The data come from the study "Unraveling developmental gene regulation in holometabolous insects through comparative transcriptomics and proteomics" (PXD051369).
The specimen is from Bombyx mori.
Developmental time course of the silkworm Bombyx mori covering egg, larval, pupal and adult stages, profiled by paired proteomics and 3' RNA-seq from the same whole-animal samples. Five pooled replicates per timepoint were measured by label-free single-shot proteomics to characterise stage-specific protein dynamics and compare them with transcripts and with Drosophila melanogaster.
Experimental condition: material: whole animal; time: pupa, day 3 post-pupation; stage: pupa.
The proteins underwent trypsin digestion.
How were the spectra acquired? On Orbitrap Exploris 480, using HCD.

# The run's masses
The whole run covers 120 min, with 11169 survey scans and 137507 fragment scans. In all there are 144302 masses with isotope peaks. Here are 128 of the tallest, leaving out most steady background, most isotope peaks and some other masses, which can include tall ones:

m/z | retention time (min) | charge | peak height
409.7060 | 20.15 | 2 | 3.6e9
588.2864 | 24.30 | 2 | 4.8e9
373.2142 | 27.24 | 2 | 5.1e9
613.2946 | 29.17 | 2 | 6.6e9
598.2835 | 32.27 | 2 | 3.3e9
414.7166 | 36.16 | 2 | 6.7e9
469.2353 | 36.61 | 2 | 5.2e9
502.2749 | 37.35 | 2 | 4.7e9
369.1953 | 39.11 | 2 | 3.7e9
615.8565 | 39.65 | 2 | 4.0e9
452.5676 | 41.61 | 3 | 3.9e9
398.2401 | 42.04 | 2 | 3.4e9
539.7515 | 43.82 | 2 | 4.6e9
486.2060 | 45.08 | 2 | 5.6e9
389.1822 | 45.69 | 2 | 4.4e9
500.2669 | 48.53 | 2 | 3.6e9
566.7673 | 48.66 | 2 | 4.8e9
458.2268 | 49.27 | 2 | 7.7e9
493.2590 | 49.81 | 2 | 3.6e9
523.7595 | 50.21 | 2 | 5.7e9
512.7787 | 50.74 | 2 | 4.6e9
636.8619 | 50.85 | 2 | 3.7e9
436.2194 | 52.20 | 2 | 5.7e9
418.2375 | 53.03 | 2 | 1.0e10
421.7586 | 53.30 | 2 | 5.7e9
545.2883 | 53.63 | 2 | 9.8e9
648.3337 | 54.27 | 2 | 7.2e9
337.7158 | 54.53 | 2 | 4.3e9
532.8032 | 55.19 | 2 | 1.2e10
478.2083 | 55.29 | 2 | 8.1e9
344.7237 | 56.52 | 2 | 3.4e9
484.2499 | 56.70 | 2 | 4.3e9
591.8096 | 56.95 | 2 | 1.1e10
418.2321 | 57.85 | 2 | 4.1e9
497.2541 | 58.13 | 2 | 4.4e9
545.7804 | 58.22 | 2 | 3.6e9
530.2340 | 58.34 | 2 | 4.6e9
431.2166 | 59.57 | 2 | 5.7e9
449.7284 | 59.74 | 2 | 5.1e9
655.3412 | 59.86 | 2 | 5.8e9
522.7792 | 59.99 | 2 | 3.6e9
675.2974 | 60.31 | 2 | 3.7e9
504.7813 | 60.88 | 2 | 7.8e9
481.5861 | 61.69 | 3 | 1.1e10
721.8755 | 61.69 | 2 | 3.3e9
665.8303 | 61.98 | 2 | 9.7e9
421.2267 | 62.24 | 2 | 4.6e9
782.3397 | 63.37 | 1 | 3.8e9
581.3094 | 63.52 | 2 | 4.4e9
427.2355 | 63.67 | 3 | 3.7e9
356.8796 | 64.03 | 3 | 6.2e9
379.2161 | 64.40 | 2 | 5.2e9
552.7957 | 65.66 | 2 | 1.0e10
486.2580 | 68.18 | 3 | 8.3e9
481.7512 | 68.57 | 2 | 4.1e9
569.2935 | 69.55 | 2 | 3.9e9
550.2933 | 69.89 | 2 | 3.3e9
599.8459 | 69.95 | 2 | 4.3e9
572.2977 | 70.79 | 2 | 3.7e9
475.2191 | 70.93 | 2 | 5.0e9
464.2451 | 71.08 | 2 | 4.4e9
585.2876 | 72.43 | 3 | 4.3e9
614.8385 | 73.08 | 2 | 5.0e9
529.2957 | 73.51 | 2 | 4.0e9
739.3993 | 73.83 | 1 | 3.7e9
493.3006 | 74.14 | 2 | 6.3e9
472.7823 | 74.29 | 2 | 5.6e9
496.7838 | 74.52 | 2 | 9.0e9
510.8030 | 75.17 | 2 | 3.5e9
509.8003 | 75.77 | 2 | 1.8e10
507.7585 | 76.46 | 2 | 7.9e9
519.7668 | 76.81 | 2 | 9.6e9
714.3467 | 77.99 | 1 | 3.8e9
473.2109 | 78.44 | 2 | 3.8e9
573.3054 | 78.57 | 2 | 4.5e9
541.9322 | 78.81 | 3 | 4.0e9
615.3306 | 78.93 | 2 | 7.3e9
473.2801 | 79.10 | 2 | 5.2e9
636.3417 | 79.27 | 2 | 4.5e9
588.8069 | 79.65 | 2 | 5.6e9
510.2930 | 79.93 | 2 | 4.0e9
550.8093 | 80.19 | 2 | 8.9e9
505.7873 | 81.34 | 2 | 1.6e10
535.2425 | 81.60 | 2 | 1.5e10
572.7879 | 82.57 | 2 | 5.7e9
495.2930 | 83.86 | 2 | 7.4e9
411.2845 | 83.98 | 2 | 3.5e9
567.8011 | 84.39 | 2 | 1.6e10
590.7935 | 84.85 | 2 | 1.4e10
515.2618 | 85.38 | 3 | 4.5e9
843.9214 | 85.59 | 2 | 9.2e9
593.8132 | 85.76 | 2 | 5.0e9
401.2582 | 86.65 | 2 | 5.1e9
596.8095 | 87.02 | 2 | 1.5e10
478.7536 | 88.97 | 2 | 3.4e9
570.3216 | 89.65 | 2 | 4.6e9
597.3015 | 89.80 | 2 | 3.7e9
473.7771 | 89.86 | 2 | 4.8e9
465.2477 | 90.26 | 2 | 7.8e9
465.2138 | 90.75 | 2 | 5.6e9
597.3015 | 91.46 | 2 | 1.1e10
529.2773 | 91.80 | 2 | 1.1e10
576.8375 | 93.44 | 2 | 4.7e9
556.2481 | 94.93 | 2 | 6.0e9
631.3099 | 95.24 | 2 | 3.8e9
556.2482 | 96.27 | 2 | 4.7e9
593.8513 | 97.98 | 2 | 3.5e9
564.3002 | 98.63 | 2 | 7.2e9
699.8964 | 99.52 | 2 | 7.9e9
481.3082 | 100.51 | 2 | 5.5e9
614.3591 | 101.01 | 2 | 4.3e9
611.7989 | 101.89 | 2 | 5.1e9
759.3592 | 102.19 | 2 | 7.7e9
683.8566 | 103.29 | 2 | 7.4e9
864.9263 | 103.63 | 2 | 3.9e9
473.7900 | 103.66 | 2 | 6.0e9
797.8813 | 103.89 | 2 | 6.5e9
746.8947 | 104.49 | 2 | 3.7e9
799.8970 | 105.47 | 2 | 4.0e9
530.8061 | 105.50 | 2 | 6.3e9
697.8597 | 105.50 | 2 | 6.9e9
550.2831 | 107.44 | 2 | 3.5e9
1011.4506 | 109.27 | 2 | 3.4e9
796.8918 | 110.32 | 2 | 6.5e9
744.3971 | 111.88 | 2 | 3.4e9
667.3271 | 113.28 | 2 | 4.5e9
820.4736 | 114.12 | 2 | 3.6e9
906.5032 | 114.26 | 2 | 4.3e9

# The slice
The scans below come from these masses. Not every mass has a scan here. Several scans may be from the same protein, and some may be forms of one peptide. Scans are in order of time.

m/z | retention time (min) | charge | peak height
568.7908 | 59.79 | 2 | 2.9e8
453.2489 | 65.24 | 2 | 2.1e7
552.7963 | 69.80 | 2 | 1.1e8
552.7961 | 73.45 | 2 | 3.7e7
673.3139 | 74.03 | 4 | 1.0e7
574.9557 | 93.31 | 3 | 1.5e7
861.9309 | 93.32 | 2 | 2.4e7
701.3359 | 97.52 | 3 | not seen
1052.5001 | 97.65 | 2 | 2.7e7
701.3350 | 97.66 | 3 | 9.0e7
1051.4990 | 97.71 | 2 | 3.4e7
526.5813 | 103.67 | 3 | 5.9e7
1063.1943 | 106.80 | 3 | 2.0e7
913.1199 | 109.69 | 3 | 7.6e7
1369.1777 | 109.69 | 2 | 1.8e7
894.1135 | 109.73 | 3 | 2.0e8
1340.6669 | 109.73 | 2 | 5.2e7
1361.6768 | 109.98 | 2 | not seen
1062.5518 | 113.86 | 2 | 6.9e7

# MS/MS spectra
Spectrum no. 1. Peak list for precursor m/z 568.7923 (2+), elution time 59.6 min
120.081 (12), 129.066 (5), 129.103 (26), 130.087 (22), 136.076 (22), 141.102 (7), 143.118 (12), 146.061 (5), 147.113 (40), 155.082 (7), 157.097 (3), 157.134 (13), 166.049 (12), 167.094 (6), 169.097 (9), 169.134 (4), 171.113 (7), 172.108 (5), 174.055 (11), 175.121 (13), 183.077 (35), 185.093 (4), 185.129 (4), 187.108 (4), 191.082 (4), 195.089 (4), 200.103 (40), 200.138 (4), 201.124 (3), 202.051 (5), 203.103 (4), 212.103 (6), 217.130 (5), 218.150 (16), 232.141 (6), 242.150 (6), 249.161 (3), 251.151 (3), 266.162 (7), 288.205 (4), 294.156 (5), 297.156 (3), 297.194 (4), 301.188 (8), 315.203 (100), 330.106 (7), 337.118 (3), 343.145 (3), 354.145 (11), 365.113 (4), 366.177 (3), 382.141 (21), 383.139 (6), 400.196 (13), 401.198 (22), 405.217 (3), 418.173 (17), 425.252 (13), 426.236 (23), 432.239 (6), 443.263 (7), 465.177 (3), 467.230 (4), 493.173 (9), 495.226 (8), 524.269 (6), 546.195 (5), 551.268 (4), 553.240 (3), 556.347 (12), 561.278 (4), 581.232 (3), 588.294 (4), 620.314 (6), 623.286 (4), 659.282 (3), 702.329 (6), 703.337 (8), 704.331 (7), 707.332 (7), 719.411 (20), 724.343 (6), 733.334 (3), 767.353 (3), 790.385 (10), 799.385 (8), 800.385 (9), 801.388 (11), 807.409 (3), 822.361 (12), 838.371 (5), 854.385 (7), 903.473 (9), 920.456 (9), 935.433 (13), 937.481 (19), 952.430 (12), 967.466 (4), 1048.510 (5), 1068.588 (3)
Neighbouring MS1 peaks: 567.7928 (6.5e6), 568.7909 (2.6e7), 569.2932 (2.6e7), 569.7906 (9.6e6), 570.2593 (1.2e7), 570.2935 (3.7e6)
Leading candidate: AQW[+31.9898]YLQPAK
Chance of being right: 90%
Protein: Low molecular mass lipoprotein 3 (LP3, Q00802) (or a close relative)
Identified fragments:
y1-H2O 129.10
y1-NH3 130.09
Y immonium 136.08
internal PA-CO 141.10
y1 147.11
internal PA 169.10
a2 172.11
b2-NH3 183.08
b2 200.10
y2-H2O 200.14
y2-NH3 201.12
y2 218.15
internal LQ 242.15
internal QPA 297.16
y3-H2O 297.19
y3 315.20
internal W[+31.9898]Y-CO 354.15
internal W[+31.9898]Y 382.14
internal YLQ 405.22
b3 418.17
y4-H2O 425.25
y4-NH3 426.24
y4 443.26
internal W[+31.9898]YL 495.23
a4 553.24
y5 556.35
b4 581.23
internal QW[+31.9898]YL 623.29
y6 719.41
y7-NH3 920.46
y7 937.48
y8-NH3 1048.51

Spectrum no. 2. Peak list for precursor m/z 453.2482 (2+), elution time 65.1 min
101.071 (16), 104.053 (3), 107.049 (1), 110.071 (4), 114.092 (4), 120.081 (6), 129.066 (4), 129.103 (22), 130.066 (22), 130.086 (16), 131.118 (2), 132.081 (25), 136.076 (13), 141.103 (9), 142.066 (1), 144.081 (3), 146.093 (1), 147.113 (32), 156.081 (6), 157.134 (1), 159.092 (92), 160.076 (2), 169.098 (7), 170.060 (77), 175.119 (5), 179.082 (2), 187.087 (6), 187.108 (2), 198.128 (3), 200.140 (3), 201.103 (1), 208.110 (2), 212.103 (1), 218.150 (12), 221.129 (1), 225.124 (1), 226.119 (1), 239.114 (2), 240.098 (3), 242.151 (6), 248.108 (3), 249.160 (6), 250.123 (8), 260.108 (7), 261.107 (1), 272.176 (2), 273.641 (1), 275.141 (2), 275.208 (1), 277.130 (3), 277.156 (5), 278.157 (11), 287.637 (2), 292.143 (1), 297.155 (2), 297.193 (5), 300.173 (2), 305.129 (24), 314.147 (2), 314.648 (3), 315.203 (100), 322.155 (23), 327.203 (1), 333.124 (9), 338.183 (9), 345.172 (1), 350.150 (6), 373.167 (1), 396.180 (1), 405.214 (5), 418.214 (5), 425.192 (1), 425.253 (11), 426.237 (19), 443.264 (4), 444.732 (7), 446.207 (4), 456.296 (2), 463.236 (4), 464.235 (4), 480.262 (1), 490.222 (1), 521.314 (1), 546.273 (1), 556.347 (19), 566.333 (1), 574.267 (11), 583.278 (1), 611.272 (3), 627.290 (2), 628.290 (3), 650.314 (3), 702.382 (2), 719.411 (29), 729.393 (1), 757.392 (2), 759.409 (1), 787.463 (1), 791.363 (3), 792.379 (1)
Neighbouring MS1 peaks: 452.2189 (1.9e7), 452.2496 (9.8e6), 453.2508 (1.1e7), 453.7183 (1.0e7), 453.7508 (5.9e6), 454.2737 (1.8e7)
Compared with scan 1, the neutral mass is about 231.09 Da lighter. The peaks in common include scan 1's y1, y2, y3, y4, y5 and y6. Shifted by that mass: that scan's b4 to 350.15 (b2 here).
Leading candidate: WYLQPAK
Chance of being right: 99%
Protein: Low molecular mass lipoprotein 3 (LP3, Q00802) (or a close relative)
Identified fragments:
Q immonium 101.07
y1-H2O 129.10
y1-NH3 130.09
Y immonium 136.08
internal PA-CO 141.10
y1 147.11
W immonium 159.09
internal PA 169.10
y2-H2O 200.14
y2 218.15
internal QP 226.12
internal LQ 242.15
internal YL-CO 249.16
internal YL 277.16
internal QPA 297.16
y3-H2O 297.19
y3 315.20
a2 322.16
b2 350.15
internal YLQ 405.21
y4-H2O 425.25
y4-NH3 426.24
y4 443.26
precursor-NH3++ 444.73
b3 463.24
y5 556.35
b4-NH3 574.27
y6-NH3 702.38
y6 719.41

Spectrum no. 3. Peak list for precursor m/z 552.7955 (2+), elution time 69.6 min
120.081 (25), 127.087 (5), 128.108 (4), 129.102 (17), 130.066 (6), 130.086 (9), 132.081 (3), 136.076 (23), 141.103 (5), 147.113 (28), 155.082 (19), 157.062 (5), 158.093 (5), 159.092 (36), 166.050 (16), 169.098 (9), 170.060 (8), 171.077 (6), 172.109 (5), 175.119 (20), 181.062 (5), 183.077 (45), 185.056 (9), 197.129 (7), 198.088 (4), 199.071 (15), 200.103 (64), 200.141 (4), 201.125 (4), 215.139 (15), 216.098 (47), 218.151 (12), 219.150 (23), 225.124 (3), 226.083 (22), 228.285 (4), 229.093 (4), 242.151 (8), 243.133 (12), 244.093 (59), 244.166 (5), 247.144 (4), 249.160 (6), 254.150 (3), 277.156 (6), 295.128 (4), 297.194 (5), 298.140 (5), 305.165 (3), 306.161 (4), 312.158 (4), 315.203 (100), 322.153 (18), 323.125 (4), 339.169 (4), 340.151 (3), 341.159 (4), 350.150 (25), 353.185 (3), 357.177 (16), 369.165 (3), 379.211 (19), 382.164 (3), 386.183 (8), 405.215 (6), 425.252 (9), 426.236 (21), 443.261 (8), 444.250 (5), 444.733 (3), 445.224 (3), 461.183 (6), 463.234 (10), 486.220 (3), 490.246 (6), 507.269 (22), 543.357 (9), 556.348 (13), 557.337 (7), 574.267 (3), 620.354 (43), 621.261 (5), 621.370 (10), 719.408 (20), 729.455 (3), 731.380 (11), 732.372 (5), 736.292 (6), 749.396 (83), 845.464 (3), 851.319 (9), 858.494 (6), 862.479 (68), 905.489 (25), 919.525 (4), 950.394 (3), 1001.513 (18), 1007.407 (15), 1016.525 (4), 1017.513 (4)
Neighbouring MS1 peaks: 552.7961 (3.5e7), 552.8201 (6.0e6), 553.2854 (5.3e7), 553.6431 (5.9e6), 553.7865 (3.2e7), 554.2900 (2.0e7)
Relative to scan 1, this peptide measures about 31.99 Da lighter. Shared peaks include scan 1's b2, y1, y2, y3, y4, y5 and y6. Shifted by that mass: that scan's b3 to 386.18, y7 to 905.49.
Leading candidate: AQWYLQPAK
Chance of being right: 99%
Protein: Low molecular mass lipoprotein 3 (LP3, Q00802) (or a close relative)
Identified fragments:
y1-H2O 129.10
y1-NH3 130.09
Y immonium 136.08
y1 147.11
W immonium 159.09
a2 172.11
b2-NH3 183.08
b2 200.10
y2-H2O 200.14
y2-NH3 201.13
y2 218.15
y3-H2O 297.19
y3 315.20
b3 386.18
internal YLQ 405.22
y4-H2O 425.25
y4-NH3 426.24
y4 443.26
y7-NH3++ 444.73
internal WYL 463.23
y5 556.35
y6 719.41
y7 905.49
y8-NH3 1016.53

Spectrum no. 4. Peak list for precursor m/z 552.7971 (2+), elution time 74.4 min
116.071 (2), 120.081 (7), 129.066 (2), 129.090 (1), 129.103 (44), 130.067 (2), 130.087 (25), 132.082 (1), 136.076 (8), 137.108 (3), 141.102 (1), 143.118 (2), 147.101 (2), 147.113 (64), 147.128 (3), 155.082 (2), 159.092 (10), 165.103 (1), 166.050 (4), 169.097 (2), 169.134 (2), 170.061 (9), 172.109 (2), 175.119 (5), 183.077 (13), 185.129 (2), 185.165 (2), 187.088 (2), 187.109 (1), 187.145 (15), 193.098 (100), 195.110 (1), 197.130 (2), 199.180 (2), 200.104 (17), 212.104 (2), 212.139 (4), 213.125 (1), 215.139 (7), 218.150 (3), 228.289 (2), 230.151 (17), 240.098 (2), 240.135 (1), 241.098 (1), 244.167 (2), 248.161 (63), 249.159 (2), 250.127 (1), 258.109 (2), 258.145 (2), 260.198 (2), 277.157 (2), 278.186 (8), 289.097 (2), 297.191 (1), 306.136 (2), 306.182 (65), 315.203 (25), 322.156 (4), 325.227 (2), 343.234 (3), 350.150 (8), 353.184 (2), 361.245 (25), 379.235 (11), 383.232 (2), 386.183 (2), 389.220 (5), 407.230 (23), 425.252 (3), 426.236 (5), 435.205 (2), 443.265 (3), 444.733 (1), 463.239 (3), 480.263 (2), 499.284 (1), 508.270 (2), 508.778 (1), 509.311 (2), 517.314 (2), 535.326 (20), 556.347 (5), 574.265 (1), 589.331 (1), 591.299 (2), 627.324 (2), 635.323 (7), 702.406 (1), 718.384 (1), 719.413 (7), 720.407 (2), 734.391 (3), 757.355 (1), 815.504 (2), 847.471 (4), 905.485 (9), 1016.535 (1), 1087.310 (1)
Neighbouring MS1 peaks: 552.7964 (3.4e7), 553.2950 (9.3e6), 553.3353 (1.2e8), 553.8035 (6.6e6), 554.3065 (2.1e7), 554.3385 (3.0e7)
The same precursor as scan 3, but 5 min later. Recurring here: that scan's b3, y1, y2, y3, y4, y5, y6 and y7.
Leading candidate: AQWYLQPAK
Chance of being right: 99%
Protein: Low molecular mass lipoprotein 3 (LP3, Q00802) (or a close relative)
Identified fragments:
y1-H2O 129.10
y1-NH3 130.09
Y immonium 136.08
y1 147.11
W immonium 159.09
a2 172.11
b2-NH3 183.08
b2 200.10
y2 218.15
y3-H2O 297.19
y3 315.20
b3 386.18
y4-H2O 425.25
y4-NH3 426.24
y4 443.27
y7-NH3++ 444.73
y5 556.35
y6 719.41
y7 905.49

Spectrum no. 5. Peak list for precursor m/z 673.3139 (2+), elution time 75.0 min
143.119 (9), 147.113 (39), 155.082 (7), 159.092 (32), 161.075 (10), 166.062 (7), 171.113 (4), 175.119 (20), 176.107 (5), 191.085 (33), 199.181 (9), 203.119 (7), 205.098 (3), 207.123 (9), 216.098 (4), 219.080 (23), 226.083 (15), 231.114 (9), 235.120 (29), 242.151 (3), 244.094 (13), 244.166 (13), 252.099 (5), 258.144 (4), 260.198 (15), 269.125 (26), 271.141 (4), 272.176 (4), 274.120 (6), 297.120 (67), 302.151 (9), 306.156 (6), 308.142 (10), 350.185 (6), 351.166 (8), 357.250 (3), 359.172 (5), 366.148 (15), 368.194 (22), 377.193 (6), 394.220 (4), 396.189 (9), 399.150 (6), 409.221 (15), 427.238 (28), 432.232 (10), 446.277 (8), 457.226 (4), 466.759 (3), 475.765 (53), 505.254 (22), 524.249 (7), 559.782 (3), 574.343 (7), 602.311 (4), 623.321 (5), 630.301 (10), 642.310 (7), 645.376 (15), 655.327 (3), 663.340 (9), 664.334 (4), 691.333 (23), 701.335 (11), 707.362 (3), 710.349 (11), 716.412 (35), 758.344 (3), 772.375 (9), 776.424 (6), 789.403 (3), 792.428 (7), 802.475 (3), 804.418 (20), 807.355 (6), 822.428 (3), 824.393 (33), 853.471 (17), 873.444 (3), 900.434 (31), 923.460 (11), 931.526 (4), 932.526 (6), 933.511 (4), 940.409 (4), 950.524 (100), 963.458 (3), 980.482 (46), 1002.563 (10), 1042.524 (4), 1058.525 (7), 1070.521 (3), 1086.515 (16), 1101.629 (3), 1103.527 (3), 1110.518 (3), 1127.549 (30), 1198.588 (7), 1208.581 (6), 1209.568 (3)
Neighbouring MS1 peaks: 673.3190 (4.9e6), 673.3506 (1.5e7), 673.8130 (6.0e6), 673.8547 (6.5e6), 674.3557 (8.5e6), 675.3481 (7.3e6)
Leading candidate: M[+15.9949]AFGVNSVDSFR
Chance of being right: 99%
Protein: Low molecular mass lipoprotein 3 (LP3, Q00802) (or a close relative)
Identified fragments:
b2-CH4SO 155.08
y1 175.12
a2 191.09
b2 219.08
internal GVN 271.14
b3-CH4SO 302.15
b4-CH4SO 359.17
b3 366.15
y3 409.22
y4 524.25
y5 623.32
y6 710.35
y7 824.39
y8 923.46
y9-NH3 963.46
y9 980.48
y10-NH3 1110.52
y10 1127.55
y11 1198.59

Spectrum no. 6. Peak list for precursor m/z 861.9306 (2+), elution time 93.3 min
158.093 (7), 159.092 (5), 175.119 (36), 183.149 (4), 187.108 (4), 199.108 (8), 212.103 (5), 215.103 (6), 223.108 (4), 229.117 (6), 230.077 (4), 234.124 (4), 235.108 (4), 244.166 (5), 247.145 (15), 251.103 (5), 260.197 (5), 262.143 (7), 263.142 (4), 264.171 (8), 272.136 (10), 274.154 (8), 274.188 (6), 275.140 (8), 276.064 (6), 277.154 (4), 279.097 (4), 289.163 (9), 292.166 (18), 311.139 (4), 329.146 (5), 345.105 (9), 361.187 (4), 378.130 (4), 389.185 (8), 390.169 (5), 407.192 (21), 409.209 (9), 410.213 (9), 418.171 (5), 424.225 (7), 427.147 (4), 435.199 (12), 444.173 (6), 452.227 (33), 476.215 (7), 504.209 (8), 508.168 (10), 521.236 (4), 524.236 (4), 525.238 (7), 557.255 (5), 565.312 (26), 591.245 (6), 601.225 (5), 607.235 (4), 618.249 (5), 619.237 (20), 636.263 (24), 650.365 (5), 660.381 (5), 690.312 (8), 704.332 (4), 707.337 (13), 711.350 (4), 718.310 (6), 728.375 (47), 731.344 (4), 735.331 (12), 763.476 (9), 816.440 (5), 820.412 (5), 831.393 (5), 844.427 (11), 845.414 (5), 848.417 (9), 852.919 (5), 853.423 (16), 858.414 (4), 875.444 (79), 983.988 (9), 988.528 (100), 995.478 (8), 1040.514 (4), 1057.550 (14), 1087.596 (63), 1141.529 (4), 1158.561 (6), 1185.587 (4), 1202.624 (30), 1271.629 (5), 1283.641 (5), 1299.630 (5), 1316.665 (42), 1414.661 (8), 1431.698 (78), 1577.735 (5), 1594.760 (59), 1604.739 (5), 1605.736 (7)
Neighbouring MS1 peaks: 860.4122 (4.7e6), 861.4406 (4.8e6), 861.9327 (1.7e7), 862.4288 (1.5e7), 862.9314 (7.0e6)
Leading candidate: KYDNDVLFYIYNR
Chance of being right: 99%
Protein: Low molecular mass lipoprotein 3 (LP3, Q00802) (or a close relative)
Identified fragments:
y1-NH3 158.09
y1 175.12
internal DV-CO 187.11
internal DV 215.10
internal DN 230.08
internal YD-CO 251.10
a2 264.17
y2-NH3 272.14
b2-H2O 274.15
b2-NH3 275.14
internal YI 277.15
internal YD 279.10
y2 289.16
b2 292.17
internal FY 311.14
internal NDV 329.15
internal DND 345.11
b3-H2O 389.19
b3-NH3 390.17
b3 407.19
internal LFY 424.23
y3-NH3 435.20
internal DNDV 444.17
y3 452.23
b4-NH3 504.21
internal YDND 508.17
b4 521.24
y4 565.31
b5-H2O 618.25
b5-NH3 619.24
b5 636.26
a6 707.34
y5-NH3 711.35
b6-NH3 718.31
y5 728.38
b6 735.33
b7-NH3 831.39
b7 848.42
precursor-H2O++ 852.92
precursor-NH3++ 853.42
y6-NH3 858.41
y6 875.44
y7 988.53
b8 995.48
y8 1087.60
b9-NH3 1141.53
y9-NH3 1185.59
y9 1202.62
b10 1271.63
y10-NH3 1299.63
y10 1316.67
y11-NH3 1414.66
y11 1431.70
y12-NH3 1577.74
y12 1594.76

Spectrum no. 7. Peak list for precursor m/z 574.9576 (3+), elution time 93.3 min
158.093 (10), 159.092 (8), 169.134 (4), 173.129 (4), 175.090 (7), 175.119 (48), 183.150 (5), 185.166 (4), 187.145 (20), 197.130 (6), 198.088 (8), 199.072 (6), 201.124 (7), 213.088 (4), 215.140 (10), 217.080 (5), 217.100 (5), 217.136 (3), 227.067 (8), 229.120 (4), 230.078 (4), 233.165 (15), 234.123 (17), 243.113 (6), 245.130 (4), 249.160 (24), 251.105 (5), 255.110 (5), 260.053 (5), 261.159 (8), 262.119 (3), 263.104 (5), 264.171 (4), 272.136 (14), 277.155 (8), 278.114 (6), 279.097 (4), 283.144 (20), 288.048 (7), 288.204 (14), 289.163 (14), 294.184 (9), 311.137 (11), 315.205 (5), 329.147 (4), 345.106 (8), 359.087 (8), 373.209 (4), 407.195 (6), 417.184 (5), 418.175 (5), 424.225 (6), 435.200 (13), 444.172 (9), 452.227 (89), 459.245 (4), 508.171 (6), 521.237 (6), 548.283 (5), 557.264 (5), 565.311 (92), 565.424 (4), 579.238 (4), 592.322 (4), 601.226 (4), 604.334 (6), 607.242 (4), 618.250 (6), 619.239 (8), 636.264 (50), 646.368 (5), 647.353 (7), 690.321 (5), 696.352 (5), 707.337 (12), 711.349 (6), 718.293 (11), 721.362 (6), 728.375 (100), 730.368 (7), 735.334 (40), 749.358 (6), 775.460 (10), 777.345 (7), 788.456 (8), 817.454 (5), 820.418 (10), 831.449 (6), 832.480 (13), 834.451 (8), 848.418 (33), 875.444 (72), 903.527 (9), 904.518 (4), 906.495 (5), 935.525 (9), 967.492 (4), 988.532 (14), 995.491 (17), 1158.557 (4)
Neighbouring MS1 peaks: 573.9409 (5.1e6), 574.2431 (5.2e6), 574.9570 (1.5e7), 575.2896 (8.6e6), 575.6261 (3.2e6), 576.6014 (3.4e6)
Same neutral mass as scan 6, at another charge and at about the same time. Shared peaks include scan 6's b8, y1, y2, y3, y4, y5, y6 and y7.
Leading candidate: KYDNDVLFYIYNR
Chance of being right: 99%
Protein: Low molecular mass lipoprotein 3 (LP3, Q00802) (or a close relative)
Identified fragments:
y1-NH3 158.09
y1 175.12
internal DN 230.08
internal LF-CO 233.17
internal YI-CO 249.16
internal YD-CO 251.11
internal LF 261.16
a2 264.17
y2-NH3 272.14
internal YI 277.16
internal YN 278.11
internal YD 279.10
internal FY-CO 283.14
y2 289.16
internal FY 311.14
internal NDV 329.15
internal DND 345.11
b3 407.20
internal LFY 424.23
y3-NH3 435.20
internal DNDV 444.17
y3 452.23
internal YDND 508.17
b4 521.24
y4-NH3 548.28
y4 565.31
b5-H2O 618.25
b5-NH3 619.24
b5 636.26
a6 707.34
y5-NH3 711.35
y5 728.38
b6 735.33
a7 820.42
b7 848.42
y6 875.44
a8 967.49
y7 988.53
b8 995.49
b9 1158.56

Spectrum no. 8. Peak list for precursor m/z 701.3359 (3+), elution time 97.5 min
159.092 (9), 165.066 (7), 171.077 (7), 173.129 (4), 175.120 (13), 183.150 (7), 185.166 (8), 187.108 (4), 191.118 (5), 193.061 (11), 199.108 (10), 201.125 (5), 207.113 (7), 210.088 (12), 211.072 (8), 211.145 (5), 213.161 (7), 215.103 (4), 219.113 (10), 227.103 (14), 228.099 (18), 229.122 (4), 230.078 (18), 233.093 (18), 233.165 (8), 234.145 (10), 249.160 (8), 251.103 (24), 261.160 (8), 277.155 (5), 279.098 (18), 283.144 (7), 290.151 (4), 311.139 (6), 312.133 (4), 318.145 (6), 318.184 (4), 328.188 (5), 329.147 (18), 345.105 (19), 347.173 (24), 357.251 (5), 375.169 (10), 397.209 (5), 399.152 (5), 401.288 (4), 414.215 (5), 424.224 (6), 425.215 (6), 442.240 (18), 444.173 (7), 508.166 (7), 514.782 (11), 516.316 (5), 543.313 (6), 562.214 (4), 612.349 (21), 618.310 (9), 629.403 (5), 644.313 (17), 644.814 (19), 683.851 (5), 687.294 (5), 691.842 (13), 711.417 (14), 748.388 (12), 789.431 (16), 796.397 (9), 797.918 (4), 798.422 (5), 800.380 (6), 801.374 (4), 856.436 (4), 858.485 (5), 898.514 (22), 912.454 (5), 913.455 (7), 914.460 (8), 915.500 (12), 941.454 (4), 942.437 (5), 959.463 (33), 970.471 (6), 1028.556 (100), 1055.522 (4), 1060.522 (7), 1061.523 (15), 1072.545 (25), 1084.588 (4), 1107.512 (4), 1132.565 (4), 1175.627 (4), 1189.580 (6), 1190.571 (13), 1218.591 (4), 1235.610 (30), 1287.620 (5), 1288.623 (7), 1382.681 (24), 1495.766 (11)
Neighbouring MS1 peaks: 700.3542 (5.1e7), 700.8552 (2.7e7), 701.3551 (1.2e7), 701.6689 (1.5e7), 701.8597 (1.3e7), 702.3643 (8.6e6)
Leading candidate: YDNDVLFYIYNREYSK
Chance of being right: 99%
Protein: Low molecular mass lipoprotein 3 (LP3, Q00802) (or a close relative)
Identified fragments:
y3++ 199.11
y2 234.15
a2 251.10
b2 279.10
internal DVL 328.19
internal NDV 329.15
internal DND 345.11
y3 397.21
internal LFY 424.22
internal DNDV 444.17
b4 508.17
y9++ 618.31
y10++ 691.84
y11++ 748.39
y6 796.40
y12++ 797.92
y12++ iso1 798.42
y14++ 912.45
y7-H2O 941.45
y7-NH3 942.44
y7 959.46
y8-NH3 1055.52
y8 1072.55
y9-NH3 1218.59
y9 1235.61
y10 1382.68
y11 1495.77

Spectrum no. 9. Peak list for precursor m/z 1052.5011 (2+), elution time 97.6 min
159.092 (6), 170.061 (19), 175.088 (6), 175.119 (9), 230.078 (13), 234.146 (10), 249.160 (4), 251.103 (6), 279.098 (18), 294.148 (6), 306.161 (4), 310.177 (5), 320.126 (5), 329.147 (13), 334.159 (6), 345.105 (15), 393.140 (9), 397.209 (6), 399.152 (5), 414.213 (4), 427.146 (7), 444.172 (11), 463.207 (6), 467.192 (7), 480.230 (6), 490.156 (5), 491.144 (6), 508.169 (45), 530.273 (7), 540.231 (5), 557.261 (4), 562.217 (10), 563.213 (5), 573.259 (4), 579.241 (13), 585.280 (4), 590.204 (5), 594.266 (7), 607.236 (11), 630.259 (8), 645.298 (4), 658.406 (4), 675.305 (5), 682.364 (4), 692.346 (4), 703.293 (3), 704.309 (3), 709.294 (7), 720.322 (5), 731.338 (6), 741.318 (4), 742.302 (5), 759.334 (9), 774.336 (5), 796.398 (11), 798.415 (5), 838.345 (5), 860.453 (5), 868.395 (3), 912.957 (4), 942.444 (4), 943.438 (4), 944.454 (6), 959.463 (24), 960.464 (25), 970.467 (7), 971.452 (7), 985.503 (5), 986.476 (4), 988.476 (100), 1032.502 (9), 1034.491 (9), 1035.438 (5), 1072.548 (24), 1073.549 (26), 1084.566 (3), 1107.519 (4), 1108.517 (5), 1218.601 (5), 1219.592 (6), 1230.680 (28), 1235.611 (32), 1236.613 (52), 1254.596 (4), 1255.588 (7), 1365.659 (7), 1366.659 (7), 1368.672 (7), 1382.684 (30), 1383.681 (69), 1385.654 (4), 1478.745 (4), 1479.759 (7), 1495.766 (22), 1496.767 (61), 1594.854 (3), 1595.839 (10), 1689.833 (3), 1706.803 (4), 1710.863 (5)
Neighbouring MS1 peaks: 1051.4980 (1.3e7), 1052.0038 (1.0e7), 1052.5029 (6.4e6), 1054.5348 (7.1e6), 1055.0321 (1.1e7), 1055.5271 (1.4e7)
Leading candidate: YDNDVLFYIYNREYSK selected as M+2
Chance of being right: 99%
Protein: Low molecular mass lipoprotein 3 (LP3, Q00802) (or a close relative)
Identified fragments:
y2 234.15
a2 251.10
b2 279.10
internal NDV 329.15
internal DND 345.11
b3 393.14
y3 397.21
internal DNDV 444.17
b4-H2O 490.16
b4-NH3 491.14
b4 508.17
a5 579.24
b5 607.24
b6-NH3 703.29
b6 720.32
y6 796.40
y7-NH3 942.44
y7 959.46
y7 iso1 960.46
y8 1072.55
y8 iso1 1073.55
y9 1235.61
y9 iso1 1236.61
y10-NH3 1365.66
y10-NH3 iso1 1366.66
y10 1382.68
y10 iso1 1383.68
y11-NH3 1478.75
y11-NH3 iso1 1479.76
y11 1495.77
y11 iso1 1496.77

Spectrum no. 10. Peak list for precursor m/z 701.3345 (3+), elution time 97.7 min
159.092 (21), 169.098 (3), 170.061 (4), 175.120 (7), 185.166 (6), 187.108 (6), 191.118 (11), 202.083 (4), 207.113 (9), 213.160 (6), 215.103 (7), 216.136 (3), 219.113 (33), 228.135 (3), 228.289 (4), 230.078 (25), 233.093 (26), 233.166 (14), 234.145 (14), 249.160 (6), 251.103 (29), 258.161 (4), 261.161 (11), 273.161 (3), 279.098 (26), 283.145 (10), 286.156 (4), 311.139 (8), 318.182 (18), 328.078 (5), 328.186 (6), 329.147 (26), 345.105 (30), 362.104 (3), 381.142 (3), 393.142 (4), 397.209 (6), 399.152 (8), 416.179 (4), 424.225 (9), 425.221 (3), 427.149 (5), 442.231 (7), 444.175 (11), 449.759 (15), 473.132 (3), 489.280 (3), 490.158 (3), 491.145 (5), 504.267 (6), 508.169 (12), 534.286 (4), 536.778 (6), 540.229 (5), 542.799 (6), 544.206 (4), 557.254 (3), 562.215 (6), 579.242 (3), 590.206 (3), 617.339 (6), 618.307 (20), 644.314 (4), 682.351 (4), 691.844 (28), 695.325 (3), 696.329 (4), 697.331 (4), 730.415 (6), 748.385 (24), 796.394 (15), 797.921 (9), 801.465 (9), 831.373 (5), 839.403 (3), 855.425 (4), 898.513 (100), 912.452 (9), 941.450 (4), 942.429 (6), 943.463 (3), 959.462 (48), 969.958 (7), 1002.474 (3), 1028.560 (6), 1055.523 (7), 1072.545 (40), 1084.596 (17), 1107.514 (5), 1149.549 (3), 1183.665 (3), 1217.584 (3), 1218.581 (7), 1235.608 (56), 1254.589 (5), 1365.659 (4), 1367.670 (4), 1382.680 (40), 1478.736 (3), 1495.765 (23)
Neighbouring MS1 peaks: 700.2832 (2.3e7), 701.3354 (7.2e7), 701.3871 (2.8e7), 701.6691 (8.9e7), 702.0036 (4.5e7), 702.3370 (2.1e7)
Same precursor as scan 8 and at about the same time. Recurring here: that scan's y9, y9++, y10, y10++, y11, y11++, y12++ and y14++.
Leading candidate: YDNDVLFYIYNREYSK
Chance of being right: 99%
Protein: Low molecular mass lipoprotein 3 (LP3, Q00802) (or a close relative)
Identified fragments:
internal VL-CO 185.17
internal DV-CO 187.11
internal DN-CO 202.08
internal VL 213.16
internal DV 215.10
y2-H2O 216.14
internal DN 230.08
internal LF-CO 233.17
y2 234.15
a2 251.10
internal LF 261.16
b2 279.10
internal FY-CO 283.15
internal FY 311.14
internal DVL 328.19
internal NDV 329.15
internal DND 345.11
b3 393.14
y3 397.21
internal LFY 424.23
internal NDVL 442.23
internal DNDV 444.18
b4-H2O 490.16
b4-NH3 491.15
b4 508.17
y8++ 536.78
b5-NH3 590.21
y9++ 618.31
y5 682.35
y10++ 691.84
precursor-H2O+++ 695.33
y11++ 748.39
y6 796.39
y12++ 797.92
y13++ 855.43
y14++ 912.45
y7-H2O 941.45
y7-NH3 942.43
y7 959.46
y15++ 969.96
y8-NH3 1055.52
y8 1072.55
y9-NH3 1218.58
y9 1235.61
y10-NH3 1365.66
y10 1382.68
y11-NH3 1478.74
y11 1495.77
Apparently also in the isolation window: AFVWPAIQSVQR, charge 2, m/z 701.39; its peaks: y1 175.12, b2 219.11, b3 318.18, y4 489.28, y5 617.34, y7 801.47, y8 898.51, y9 1084.60, y10 1183.67

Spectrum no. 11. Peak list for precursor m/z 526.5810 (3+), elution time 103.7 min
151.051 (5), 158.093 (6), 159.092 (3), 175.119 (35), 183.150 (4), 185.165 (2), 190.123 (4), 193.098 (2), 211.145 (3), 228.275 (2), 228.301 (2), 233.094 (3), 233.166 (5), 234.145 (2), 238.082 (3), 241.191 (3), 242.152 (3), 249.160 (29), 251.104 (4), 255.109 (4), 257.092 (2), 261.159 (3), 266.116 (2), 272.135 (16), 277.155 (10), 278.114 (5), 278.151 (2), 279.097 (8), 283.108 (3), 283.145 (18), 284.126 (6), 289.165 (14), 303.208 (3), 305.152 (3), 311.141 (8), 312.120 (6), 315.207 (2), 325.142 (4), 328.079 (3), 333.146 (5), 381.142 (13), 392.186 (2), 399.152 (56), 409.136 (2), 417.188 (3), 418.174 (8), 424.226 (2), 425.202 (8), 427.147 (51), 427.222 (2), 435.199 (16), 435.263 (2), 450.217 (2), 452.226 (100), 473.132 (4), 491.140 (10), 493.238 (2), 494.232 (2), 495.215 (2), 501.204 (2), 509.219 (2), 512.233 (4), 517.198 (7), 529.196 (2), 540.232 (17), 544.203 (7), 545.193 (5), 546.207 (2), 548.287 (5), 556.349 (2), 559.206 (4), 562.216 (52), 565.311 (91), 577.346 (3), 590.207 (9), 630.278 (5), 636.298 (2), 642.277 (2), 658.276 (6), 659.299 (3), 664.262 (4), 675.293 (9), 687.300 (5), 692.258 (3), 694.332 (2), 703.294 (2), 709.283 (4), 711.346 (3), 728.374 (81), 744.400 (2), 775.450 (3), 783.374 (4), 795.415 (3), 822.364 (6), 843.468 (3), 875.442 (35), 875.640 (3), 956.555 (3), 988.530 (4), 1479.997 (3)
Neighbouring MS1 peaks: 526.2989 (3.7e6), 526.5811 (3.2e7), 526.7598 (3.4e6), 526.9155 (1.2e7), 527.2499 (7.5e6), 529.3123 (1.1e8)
Against scan 6, the neutral mass is about 145.13 Da lighter. Recurring here: scan 6's y1, y2, y3, y4, y5, y6 and y7. Shifted by that mass: scan 6's b5 to 491.14 (b4 here), b6 to 590.21 (b5 here), b7 to 703.29 (b6 here).
Leading candidate: YDN[-17.0265]DVLFYIYNR
Chance of being right: 75%
Protein: Low molecular mass lipoprotein 3 (LP3, Q00802) (or a close relative), if the peptide is right
Identified fragments:
y1-NH3 158.09
y1 175.12
internal LF-CO 233.17
internal YI-CO 249.16
a2 251.10
internal LF 261.16
y2-NH3 272.14
internal YI 277.16
internal YN 278.11
b2 279.10
internal FY-CO 283.15
y2 289.17
internal FY 311.14
internal N[-17.0265]DV 312.12
internal DN[-17.0265]D 328.08
internal LFY 424.23
internal N[-17.0265]DVL 425.20
internal DN[-17.0265]DV 427.15
y3-NH3 435.20
y3 452.23
b4-H2O 473.13
b4 491.14
y4-NH3 548.29
a5 562.22
y4 565.31
b5 590.21
b6 703.29
y5-NH3 711.35
y5 728.37
y6 875.44
y7 988.53

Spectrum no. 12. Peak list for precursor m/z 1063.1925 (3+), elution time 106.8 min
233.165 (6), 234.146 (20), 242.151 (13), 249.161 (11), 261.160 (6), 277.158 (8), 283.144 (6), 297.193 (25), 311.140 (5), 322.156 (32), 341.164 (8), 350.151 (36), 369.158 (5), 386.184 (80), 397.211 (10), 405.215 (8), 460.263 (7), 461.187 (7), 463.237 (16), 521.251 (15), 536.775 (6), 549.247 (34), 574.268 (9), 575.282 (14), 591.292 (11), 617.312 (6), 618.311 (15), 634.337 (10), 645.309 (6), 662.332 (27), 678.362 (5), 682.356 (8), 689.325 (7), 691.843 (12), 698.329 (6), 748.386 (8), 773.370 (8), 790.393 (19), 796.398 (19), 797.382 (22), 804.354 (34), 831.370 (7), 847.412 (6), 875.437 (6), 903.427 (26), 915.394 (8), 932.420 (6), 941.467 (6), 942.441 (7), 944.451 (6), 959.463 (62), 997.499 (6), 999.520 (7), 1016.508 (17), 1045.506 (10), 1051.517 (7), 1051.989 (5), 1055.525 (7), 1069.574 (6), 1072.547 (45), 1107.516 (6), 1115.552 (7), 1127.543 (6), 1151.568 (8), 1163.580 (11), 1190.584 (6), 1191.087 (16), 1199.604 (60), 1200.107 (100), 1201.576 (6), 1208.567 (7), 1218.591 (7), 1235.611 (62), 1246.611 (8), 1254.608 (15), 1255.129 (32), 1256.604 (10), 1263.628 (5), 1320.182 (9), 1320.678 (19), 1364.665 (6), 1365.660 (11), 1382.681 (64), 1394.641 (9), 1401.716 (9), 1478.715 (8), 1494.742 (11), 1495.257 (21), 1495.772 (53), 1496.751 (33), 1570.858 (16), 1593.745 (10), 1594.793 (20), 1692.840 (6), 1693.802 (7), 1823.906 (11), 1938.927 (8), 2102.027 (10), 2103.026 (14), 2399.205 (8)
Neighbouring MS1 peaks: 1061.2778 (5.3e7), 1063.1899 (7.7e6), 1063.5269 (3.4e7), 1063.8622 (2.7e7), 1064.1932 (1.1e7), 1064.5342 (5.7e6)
Compared with scan 8, this peptide measures about 1085.57 Da heavier. The peaks in common include that scan's y7, y8, y9, y9++, y10, y10++, y11 and y11++. Shifted by that mass: scan 8's b2 to 1364.67 (b11 here), b4 to 1593.75 (b13 here).
Leading candidate: AQWYLQPAKYDNDVLFYIYNREYSK
Chance of being right: 99%
Protein: Low molecular mass lipoprotein 3 (LP3, Q00802) (or a close relative)
Identified fragments:
internal LF-CO 233.17
y2 234.15
internal LQ 242.15
internal YL-CO 249.16
internal LF 261.16
internal YL 277.16
internal FY-CO 283.14
internal PAK 297.19
internal FY 311.14
internal WY-CO 322.16
internal WY 350.15
b3-NH3 369.16
b3 386.18
y3 397.21
internal YLQ 405.22
internal WYL 463.24
a4 521.25
y8++ 536.78
b4 549.25
internal PAKYD 575.28
internal QWYL 591.29
y9++ 618.31
a5 634.34
b5-NH3 645.31
b5 662.33
y5 682.36
internal PAKYDN 689.33
y10++ 691.84
y11++ 748.39
b6-NH3 773.37
b6 790.39
y6 796.40
b13++ 797.38
b8-NH3 941.47
y7-NH3 942.44
y7 959.46
y8-NH3 1055.53
y8 1072.55
y17++ 1115.55
y19-H2O++ 1190.58
y19-NH3++ 1191.09
y19++ 1199.60
y19++ iso1 1200.11
y9-NH3 1218.59
y9 1235.61
y20-H2O++ 1254.61
y20++ 1263.63
y21++ 1320.18
y21++ iso1 1320.68
b11 1364.67
y10-NH3 1365.66
y10 1382.68
y22++ 1401.72
b12 1478.72
y23++ 1494.74
y11 1495.77
b13 1593.75
y13-NH3 1692.84
y14 1823.91
y15 1938.93

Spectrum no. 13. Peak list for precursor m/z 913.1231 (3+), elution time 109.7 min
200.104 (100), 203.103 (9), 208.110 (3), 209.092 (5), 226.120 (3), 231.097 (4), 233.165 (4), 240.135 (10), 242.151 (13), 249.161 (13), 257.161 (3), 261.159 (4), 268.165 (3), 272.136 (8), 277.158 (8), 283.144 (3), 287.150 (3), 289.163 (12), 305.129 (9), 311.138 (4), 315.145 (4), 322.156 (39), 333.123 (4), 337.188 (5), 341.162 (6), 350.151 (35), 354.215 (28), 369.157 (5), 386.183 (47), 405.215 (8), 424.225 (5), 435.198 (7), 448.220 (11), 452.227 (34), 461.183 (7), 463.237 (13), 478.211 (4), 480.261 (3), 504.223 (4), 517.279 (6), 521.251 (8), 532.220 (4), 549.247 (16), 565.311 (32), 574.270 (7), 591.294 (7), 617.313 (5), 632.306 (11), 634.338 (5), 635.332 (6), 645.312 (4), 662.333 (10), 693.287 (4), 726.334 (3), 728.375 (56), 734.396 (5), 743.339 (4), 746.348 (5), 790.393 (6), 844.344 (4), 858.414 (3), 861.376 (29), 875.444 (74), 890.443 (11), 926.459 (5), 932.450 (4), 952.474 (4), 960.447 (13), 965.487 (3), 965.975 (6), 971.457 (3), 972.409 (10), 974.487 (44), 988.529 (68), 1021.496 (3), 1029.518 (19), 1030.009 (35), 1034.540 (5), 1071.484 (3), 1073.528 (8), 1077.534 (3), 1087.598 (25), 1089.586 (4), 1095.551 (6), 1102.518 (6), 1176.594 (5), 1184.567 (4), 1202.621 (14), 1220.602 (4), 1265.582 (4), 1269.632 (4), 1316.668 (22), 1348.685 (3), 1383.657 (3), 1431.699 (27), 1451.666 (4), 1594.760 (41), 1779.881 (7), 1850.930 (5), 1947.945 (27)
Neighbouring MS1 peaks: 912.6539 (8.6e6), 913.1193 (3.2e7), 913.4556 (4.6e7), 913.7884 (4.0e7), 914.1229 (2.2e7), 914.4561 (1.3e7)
Relative to scan 12, this peptide measures about 450.21 Da lighter. Recurring here: scan 12's b3, b4, b5 and b6. Shifted by that mass, divided by the ion's charge: scan 12's y17++ to 890.44 (y13++ here), y19++ to 974.49 (y15++ here), y22++ to 1176.59 (y18++ here), y23++ to 1269.63 (y19++ here).
Leading candidate: AQWYLQPAK[+57.0215]YDNDVLFYIYNR
Chance of being right: 90%
Protein: Low molecular mass lipoprotein 3 (LP3, Q00802) (or a close relative)
Identified fragments:
b2 200.10
internal QP 226.12
internal LF-CO 233.17
internal LQ 242.15
internal AK[+57.0215] 257.16
internal LF 261.16
y2-NH3 272.14
internal FY-CO 283.14
internal QW-CO 287.15
y2 289.16
internal FY 311.14
internal QW 315.15
internal WY-CO 322.16
internal WY 350.15
internal PAK[+57.0215] 354.22
b3-NH3 369.16
b3 386.18
internal YLQ 405.22
internal LFY 424.23
y3-NH3 435.20
y3 452.23
internal WYL 463.24
internal QWY 478.21
internal PAK[+57.0215]Y 517.28
a4 521.25
b4-NH3 532.22
b4 549.25
y4 565.31
internal QWYL 591.29
internal PAK[+57.0215]YD 632.31
a5 634.34
b5 662.33
y5 728.38
internal PAK[+57.0215]YDN 746.35
b6 790.39
y6-NH3 858.41
y6 875.44
y13++ 890.44
y15-H2O++ 965.49
y15-NH3++ 965.98
y15++ 974.49
y7 988.53
y16-H2O++ 1029.52
y16-NH3++ 1030.01
y8 1087.60
y18++ 1176.59
y9 1202.62
y19++ 1269.63
y10 1316.67
y11 1431.70
y12 1594.76
y13 1779.88

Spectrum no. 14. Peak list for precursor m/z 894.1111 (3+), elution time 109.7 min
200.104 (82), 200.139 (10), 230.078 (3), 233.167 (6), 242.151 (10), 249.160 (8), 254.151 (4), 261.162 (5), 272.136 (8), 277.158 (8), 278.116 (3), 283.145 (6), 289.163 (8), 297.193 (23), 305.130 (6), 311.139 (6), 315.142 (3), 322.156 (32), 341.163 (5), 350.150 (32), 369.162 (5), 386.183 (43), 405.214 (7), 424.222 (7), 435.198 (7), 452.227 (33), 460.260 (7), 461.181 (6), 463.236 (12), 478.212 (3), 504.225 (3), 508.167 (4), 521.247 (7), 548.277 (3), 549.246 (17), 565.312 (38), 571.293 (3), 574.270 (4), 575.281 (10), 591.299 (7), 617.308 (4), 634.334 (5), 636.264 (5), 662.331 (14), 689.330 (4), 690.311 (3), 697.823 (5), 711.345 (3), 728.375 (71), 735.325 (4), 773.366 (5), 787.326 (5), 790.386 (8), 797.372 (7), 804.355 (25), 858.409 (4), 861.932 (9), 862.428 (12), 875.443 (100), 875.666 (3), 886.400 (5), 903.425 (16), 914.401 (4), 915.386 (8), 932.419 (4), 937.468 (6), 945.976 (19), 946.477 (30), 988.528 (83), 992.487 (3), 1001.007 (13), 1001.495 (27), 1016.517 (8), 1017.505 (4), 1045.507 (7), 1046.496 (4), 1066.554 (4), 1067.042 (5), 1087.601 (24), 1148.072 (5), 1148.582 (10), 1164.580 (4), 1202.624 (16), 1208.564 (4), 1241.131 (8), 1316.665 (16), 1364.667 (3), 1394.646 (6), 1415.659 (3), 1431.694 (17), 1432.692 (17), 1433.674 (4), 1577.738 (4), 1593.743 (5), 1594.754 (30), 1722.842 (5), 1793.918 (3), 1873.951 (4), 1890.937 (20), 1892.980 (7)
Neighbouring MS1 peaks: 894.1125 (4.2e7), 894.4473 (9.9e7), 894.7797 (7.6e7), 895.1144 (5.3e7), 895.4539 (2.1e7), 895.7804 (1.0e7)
Compared with scan 13, the neutral mass is about 57.04 Da lighter. The peaks in common include scan 13's y5, y6, y7, y8, y9, y10, y11 and y12. Shifted by that mass, divided by the ion's charge: that scan's y13 to 1722.84, y13++ to 861.93, y15++ to 945.98, y18++ to 1148.07, y19++ to 1241.13.
Leading candidate: AQWYLQPAKYDNDVLFYIYNR
Chance of being right: 99%
Protein: Low molecular mass lipoprotein 3 (LP3, Q00802) (or a close relative)
Identified fragments:
b2 200.10
internal AK 200.14
internal DN 230.08
internal LF-CO 233.17
internal LQ 242.15
internal YL-CO 249.16
internal LF 261.16
y2-NH3 272.14
internal YL 277.16
internal YN 278.12
internal FY-CO 283.15
y2 289.16
internal PAK 297.19
internal FY 311.14
internal WY-CO 322.16
internal WY 350.15
b3-NH3 369.16
b3 386.18
internal YLQ 405.21
internal LFY 424.22
y3-NH3 435.20
y3 452.23
internal WYL 463.24
internal QWY 478.21
internal YDND 508.17
b4 549.25
y4 565.31
internal PAKYD 575.28
a5 634.33
b5 662.33
internal PAKYDN 689.33
y5-NH3 711.35
y5 728.38
b6-NH3 773.37
b6 790.39
b13++ 797.37
y6-NH3 858.41
y13++ 861.93
y13++ iso1 862.43
y6 875.44
y15-NH3++ 937.47
y15++ 945.98
y15++ iso1 946.48
y7 988.53
y16-H2O++ 1001.01
y16-NH3++ 1001.50
y17++ 1066.55
y8 1087.60
y18++ 1148.07
y18++ iso1 1148.58
y9 1202.62
y19++ 1241.13
y10 1316.67
b11 1364.67
y11 1431.69
y11 iso1 1432.69
y12-NH3 1577.74
b13 1593.74
y12 1594.75
y13 1722.84
y15 1890.94

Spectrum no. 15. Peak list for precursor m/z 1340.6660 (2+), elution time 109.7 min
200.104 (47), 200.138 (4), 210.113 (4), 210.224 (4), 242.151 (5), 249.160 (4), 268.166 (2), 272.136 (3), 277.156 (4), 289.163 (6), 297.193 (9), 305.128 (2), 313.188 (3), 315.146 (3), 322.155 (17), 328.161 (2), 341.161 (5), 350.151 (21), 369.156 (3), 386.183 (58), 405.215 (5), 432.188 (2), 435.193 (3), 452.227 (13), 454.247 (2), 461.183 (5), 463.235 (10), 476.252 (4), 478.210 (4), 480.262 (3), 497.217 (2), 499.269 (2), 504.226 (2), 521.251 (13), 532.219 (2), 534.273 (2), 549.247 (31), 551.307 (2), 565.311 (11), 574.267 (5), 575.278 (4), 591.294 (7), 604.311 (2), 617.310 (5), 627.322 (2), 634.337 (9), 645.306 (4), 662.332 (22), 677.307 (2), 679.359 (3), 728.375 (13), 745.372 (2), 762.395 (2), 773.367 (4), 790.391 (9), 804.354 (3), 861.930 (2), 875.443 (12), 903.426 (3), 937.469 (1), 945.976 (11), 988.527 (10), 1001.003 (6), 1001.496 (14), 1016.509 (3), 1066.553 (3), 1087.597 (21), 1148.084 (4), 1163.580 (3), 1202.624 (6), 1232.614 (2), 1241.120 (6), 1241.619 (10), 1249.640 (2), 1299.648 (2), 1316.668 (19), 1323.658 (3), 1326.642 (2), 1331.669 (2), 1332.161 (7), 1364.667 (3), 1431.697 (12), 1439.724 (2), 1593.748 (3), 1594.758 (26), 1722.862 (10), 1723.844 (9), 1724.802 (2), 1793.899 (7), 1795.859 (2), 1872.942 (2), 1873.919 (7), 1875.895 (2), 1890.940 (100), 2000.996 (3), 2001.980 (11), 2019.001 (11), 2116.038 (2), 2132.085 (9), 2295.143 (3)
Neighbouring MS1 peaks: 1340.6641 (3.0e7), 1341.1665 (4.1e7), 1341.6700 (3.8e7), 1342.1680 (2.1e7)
The same neutral mass as scan 14, in a different charge state and at about the same time. The peaks in common include scan 14's y12, y13, y13++, y15, y15++, y17++, y18++ and y19++.
Leading candidate: AQWYLQPAKYDNDVLFYIYNR
Chance of being right: 99%
Protein: Low molecular mass lipoprotein 3 (LP3, Q00802) (or a close relative)
Identified fragments:
b2 200.10
internal LQ 242.15
internal YL-CO 249.16
y2-NH3 272.14
internal YL 277.16
y2 289.16
internal PAK 297.19
internal QW 315.15
internal WY-CO 322.16
internal WY 350.15
b3-NH3 369.16
b3 386.18
internal YLQ 405.22
y3 452.23
internal WYL 463.24
internal QWY 478.21
a4 521.25
b4-NH3 532.22
b4 549.25
y4 565.31
internal QWYL 591.29
a5 634.34
b5-NH3 645.31
b5 662.33
y5 728.38
a6 762.40
b6-NH3 773.37
b6 790.39
y13++ 861.93
y6 875.44
y15-NH3++ 937.47
y15++ 945.98
y7 988.53
y16-H2O++ 1001.00
y16-NH3++ 1001.50
y17++ 1066.55
y8 1087.60
y18++ 1148.08
y9 1202.62
b10-NH3 1232.61
y19++ 1241.12
y19++ iso1 1241.62
b10 1249.64
y10-NH3 1299.65
y10 1316.67
precursor-H2O++ 1331.67
precursor-NH3++ 1332.16
b11 1364.67
y11 1431.70
b13 1593.75
y12 1594.76
y13 1722.86
y14 1793.90
y15-H2O 1872.94
y15-NH3 1873.92
y15 1890.94
y16-H2O 2001.00
y16-NH3 2001.98
y16 2019.00
b17 2116.04
y17 2132.09
y18 2295.14

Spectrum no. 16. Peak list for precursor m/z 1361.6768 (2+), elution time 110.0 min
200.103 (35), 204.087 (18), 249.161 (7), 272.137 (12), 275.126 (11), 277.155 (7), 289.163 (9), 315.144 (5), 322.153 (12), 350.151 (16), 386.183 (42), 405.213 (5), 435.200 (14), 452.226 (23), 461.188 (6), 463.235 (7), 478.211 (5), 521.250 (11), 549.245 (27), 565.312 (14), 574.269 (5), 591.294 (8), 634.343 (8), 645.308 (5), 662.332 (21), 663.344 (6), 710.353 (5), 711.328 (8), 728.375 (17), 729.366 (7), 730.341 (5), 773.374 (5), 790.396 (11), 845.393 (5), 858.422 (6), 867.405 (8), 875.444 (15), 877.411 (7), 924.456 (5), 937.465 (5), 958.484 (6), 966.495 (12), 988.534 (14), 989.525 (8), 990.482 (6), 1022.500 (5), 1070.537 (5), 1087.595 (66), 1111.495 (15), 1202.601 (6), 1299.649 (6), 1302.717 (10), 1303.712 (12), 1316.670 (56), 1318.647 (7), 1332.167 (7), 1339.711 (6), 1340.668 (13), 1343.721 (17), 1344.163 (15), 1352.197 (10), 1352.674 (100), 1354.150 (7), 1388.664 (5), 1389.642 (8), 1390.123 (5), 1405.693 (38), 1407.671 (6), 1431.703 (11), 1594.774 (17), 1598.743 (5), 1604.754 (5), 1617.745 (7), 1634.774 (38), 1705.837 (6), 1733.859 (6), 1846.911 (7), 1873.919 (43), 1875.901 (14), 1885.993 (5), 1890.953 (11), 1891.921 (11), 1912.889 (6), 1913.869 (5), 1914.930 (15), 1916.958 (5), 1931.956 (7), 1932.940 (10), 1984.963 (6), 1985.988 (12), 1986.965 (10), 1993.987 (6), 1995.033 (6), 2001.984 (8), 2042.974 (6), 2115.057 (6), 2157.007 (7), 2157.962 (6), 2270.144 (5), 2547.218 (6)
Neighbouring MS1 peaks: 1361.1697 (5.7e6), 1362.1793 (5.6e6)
Relative to scan 13, the neutral mass is about 15.01 Da lighter. Shared peaks include that scan's y4, y5, y6, y7, y8, y10, y11 and y12.
Leading candidate: AQWYLQPAK[+42.0106]YDNDVLFYIYNR
Chance of being right: 85%
Protein: Low molecular mass lipoprotein 3 (LP3, Q00802) (or a close relative)
Identified fragments:
b2 200.10
internal YL-CO 249.16
y2-NH3 272.14
internal YL 277.16
y2 289.16
internal QW 315.14
internal WY 350.15
b3 386.18
internal YLQ 405.21
y3-NH3 435.20
y3 452.23
internal WYL 463.24
internal QWY 478.21
a4 521.25
b4 549.25
y4 565.31
internal QWYL 591.29
b5-NH3 645.31
b5 662.33
y5 728.38
b6-NH3 773.37
b6 790.40
y6-NH3 858.42
y6 875.44
b15++ 924.46
b8 958.48
y7 988.53
y16-NH3++ 1022.50
y8 1087.60
y10-NH3 1299.65
y10 1316.67
precursor-H2O++ 1352.67
b11-H2O 1388.66
b11-NH3 1389.64
y11 1431.70
y12 1594.77
b13-H2O 1617.75
y15-H2O 1914.93
y15 1932.94

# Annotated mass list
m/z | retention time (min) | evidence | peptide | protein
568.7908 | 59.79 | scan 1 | AQW[+31.9898]YLQPAK | LP3 (or a close relative)
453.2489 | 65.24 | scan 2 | WYLQPAK | LP3 (or a close relative)
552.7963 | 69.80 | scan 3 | AQWYLQPAK | LP3 (or a close relative)
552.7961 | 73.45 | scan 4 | AQWYLQPAK | LP3 (or a close relative)
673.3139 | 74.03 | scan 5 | M[+15.9949]AFGVNSVDSFR | LP3 (or a close relative)
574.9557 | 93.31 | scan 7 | KYDNDVLFYIYNR | LP3 (or a close relative)
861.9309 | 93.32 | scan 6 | KYDNDVLFYIYNR | LP3 (or a close relative)
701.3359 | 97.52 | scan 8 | YDNDVLFYIYNREYSK | LP3 (or a close relative)
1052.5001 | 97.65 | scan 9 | YDNDVLFYIYNREYSK selected as M+2 | LP3 (or a close relative)
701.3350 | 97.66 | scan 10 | YDNDVLFYIYNREYSK | LP3 (or a close relative)
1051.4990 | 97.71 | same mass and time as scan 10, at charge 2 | YDNDVLFYIYNREYSK | LP3 (or a close relative)
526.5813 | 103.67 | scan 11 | YDN[-17.0265]DVLFYIYNR (uncertain) | LP3 (or a close relative), if the peptide is right
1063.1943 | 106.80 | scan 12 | AQWYLQPAKYDNDVLFYIYNREYSK | LP3 (or a close relative)
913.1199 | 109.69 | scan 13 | AQWYLQPAK[+57.0215]YDNDVLFYIYNR | LP3 (or a close relative)
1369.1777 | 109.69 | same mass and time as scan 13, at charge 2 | AQWYLQPAK[+57.0215]YDNDVLFYIYNR | LP3 (or a close relative)
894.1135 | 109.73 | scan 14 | AQWYLQPAKYDNDVLFYIYNR | LP3 (or a close relative)
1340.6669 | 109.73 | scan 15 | AQWYLQPAKYDNDVLFYIYNR | LP3 (or a close relative)
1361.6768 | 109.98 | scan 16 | AQWYLQPAK[+42.0106]YDNDVLFYIYNR | LP3 (or a close relative)
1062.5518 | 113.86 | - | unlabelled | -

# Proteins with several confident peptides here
- Scans 1, 2, 3, 4, 5, 6, 7, 8, 9, 10, 12, 13, 14, 15 and 16: 7 peptides of Low molecular mass lipoprotein 3 (LP3, Q00802). These scans cover residues 183-219 of its 256 residues. Each could also come from a close relative. Scan 11 may belong here too.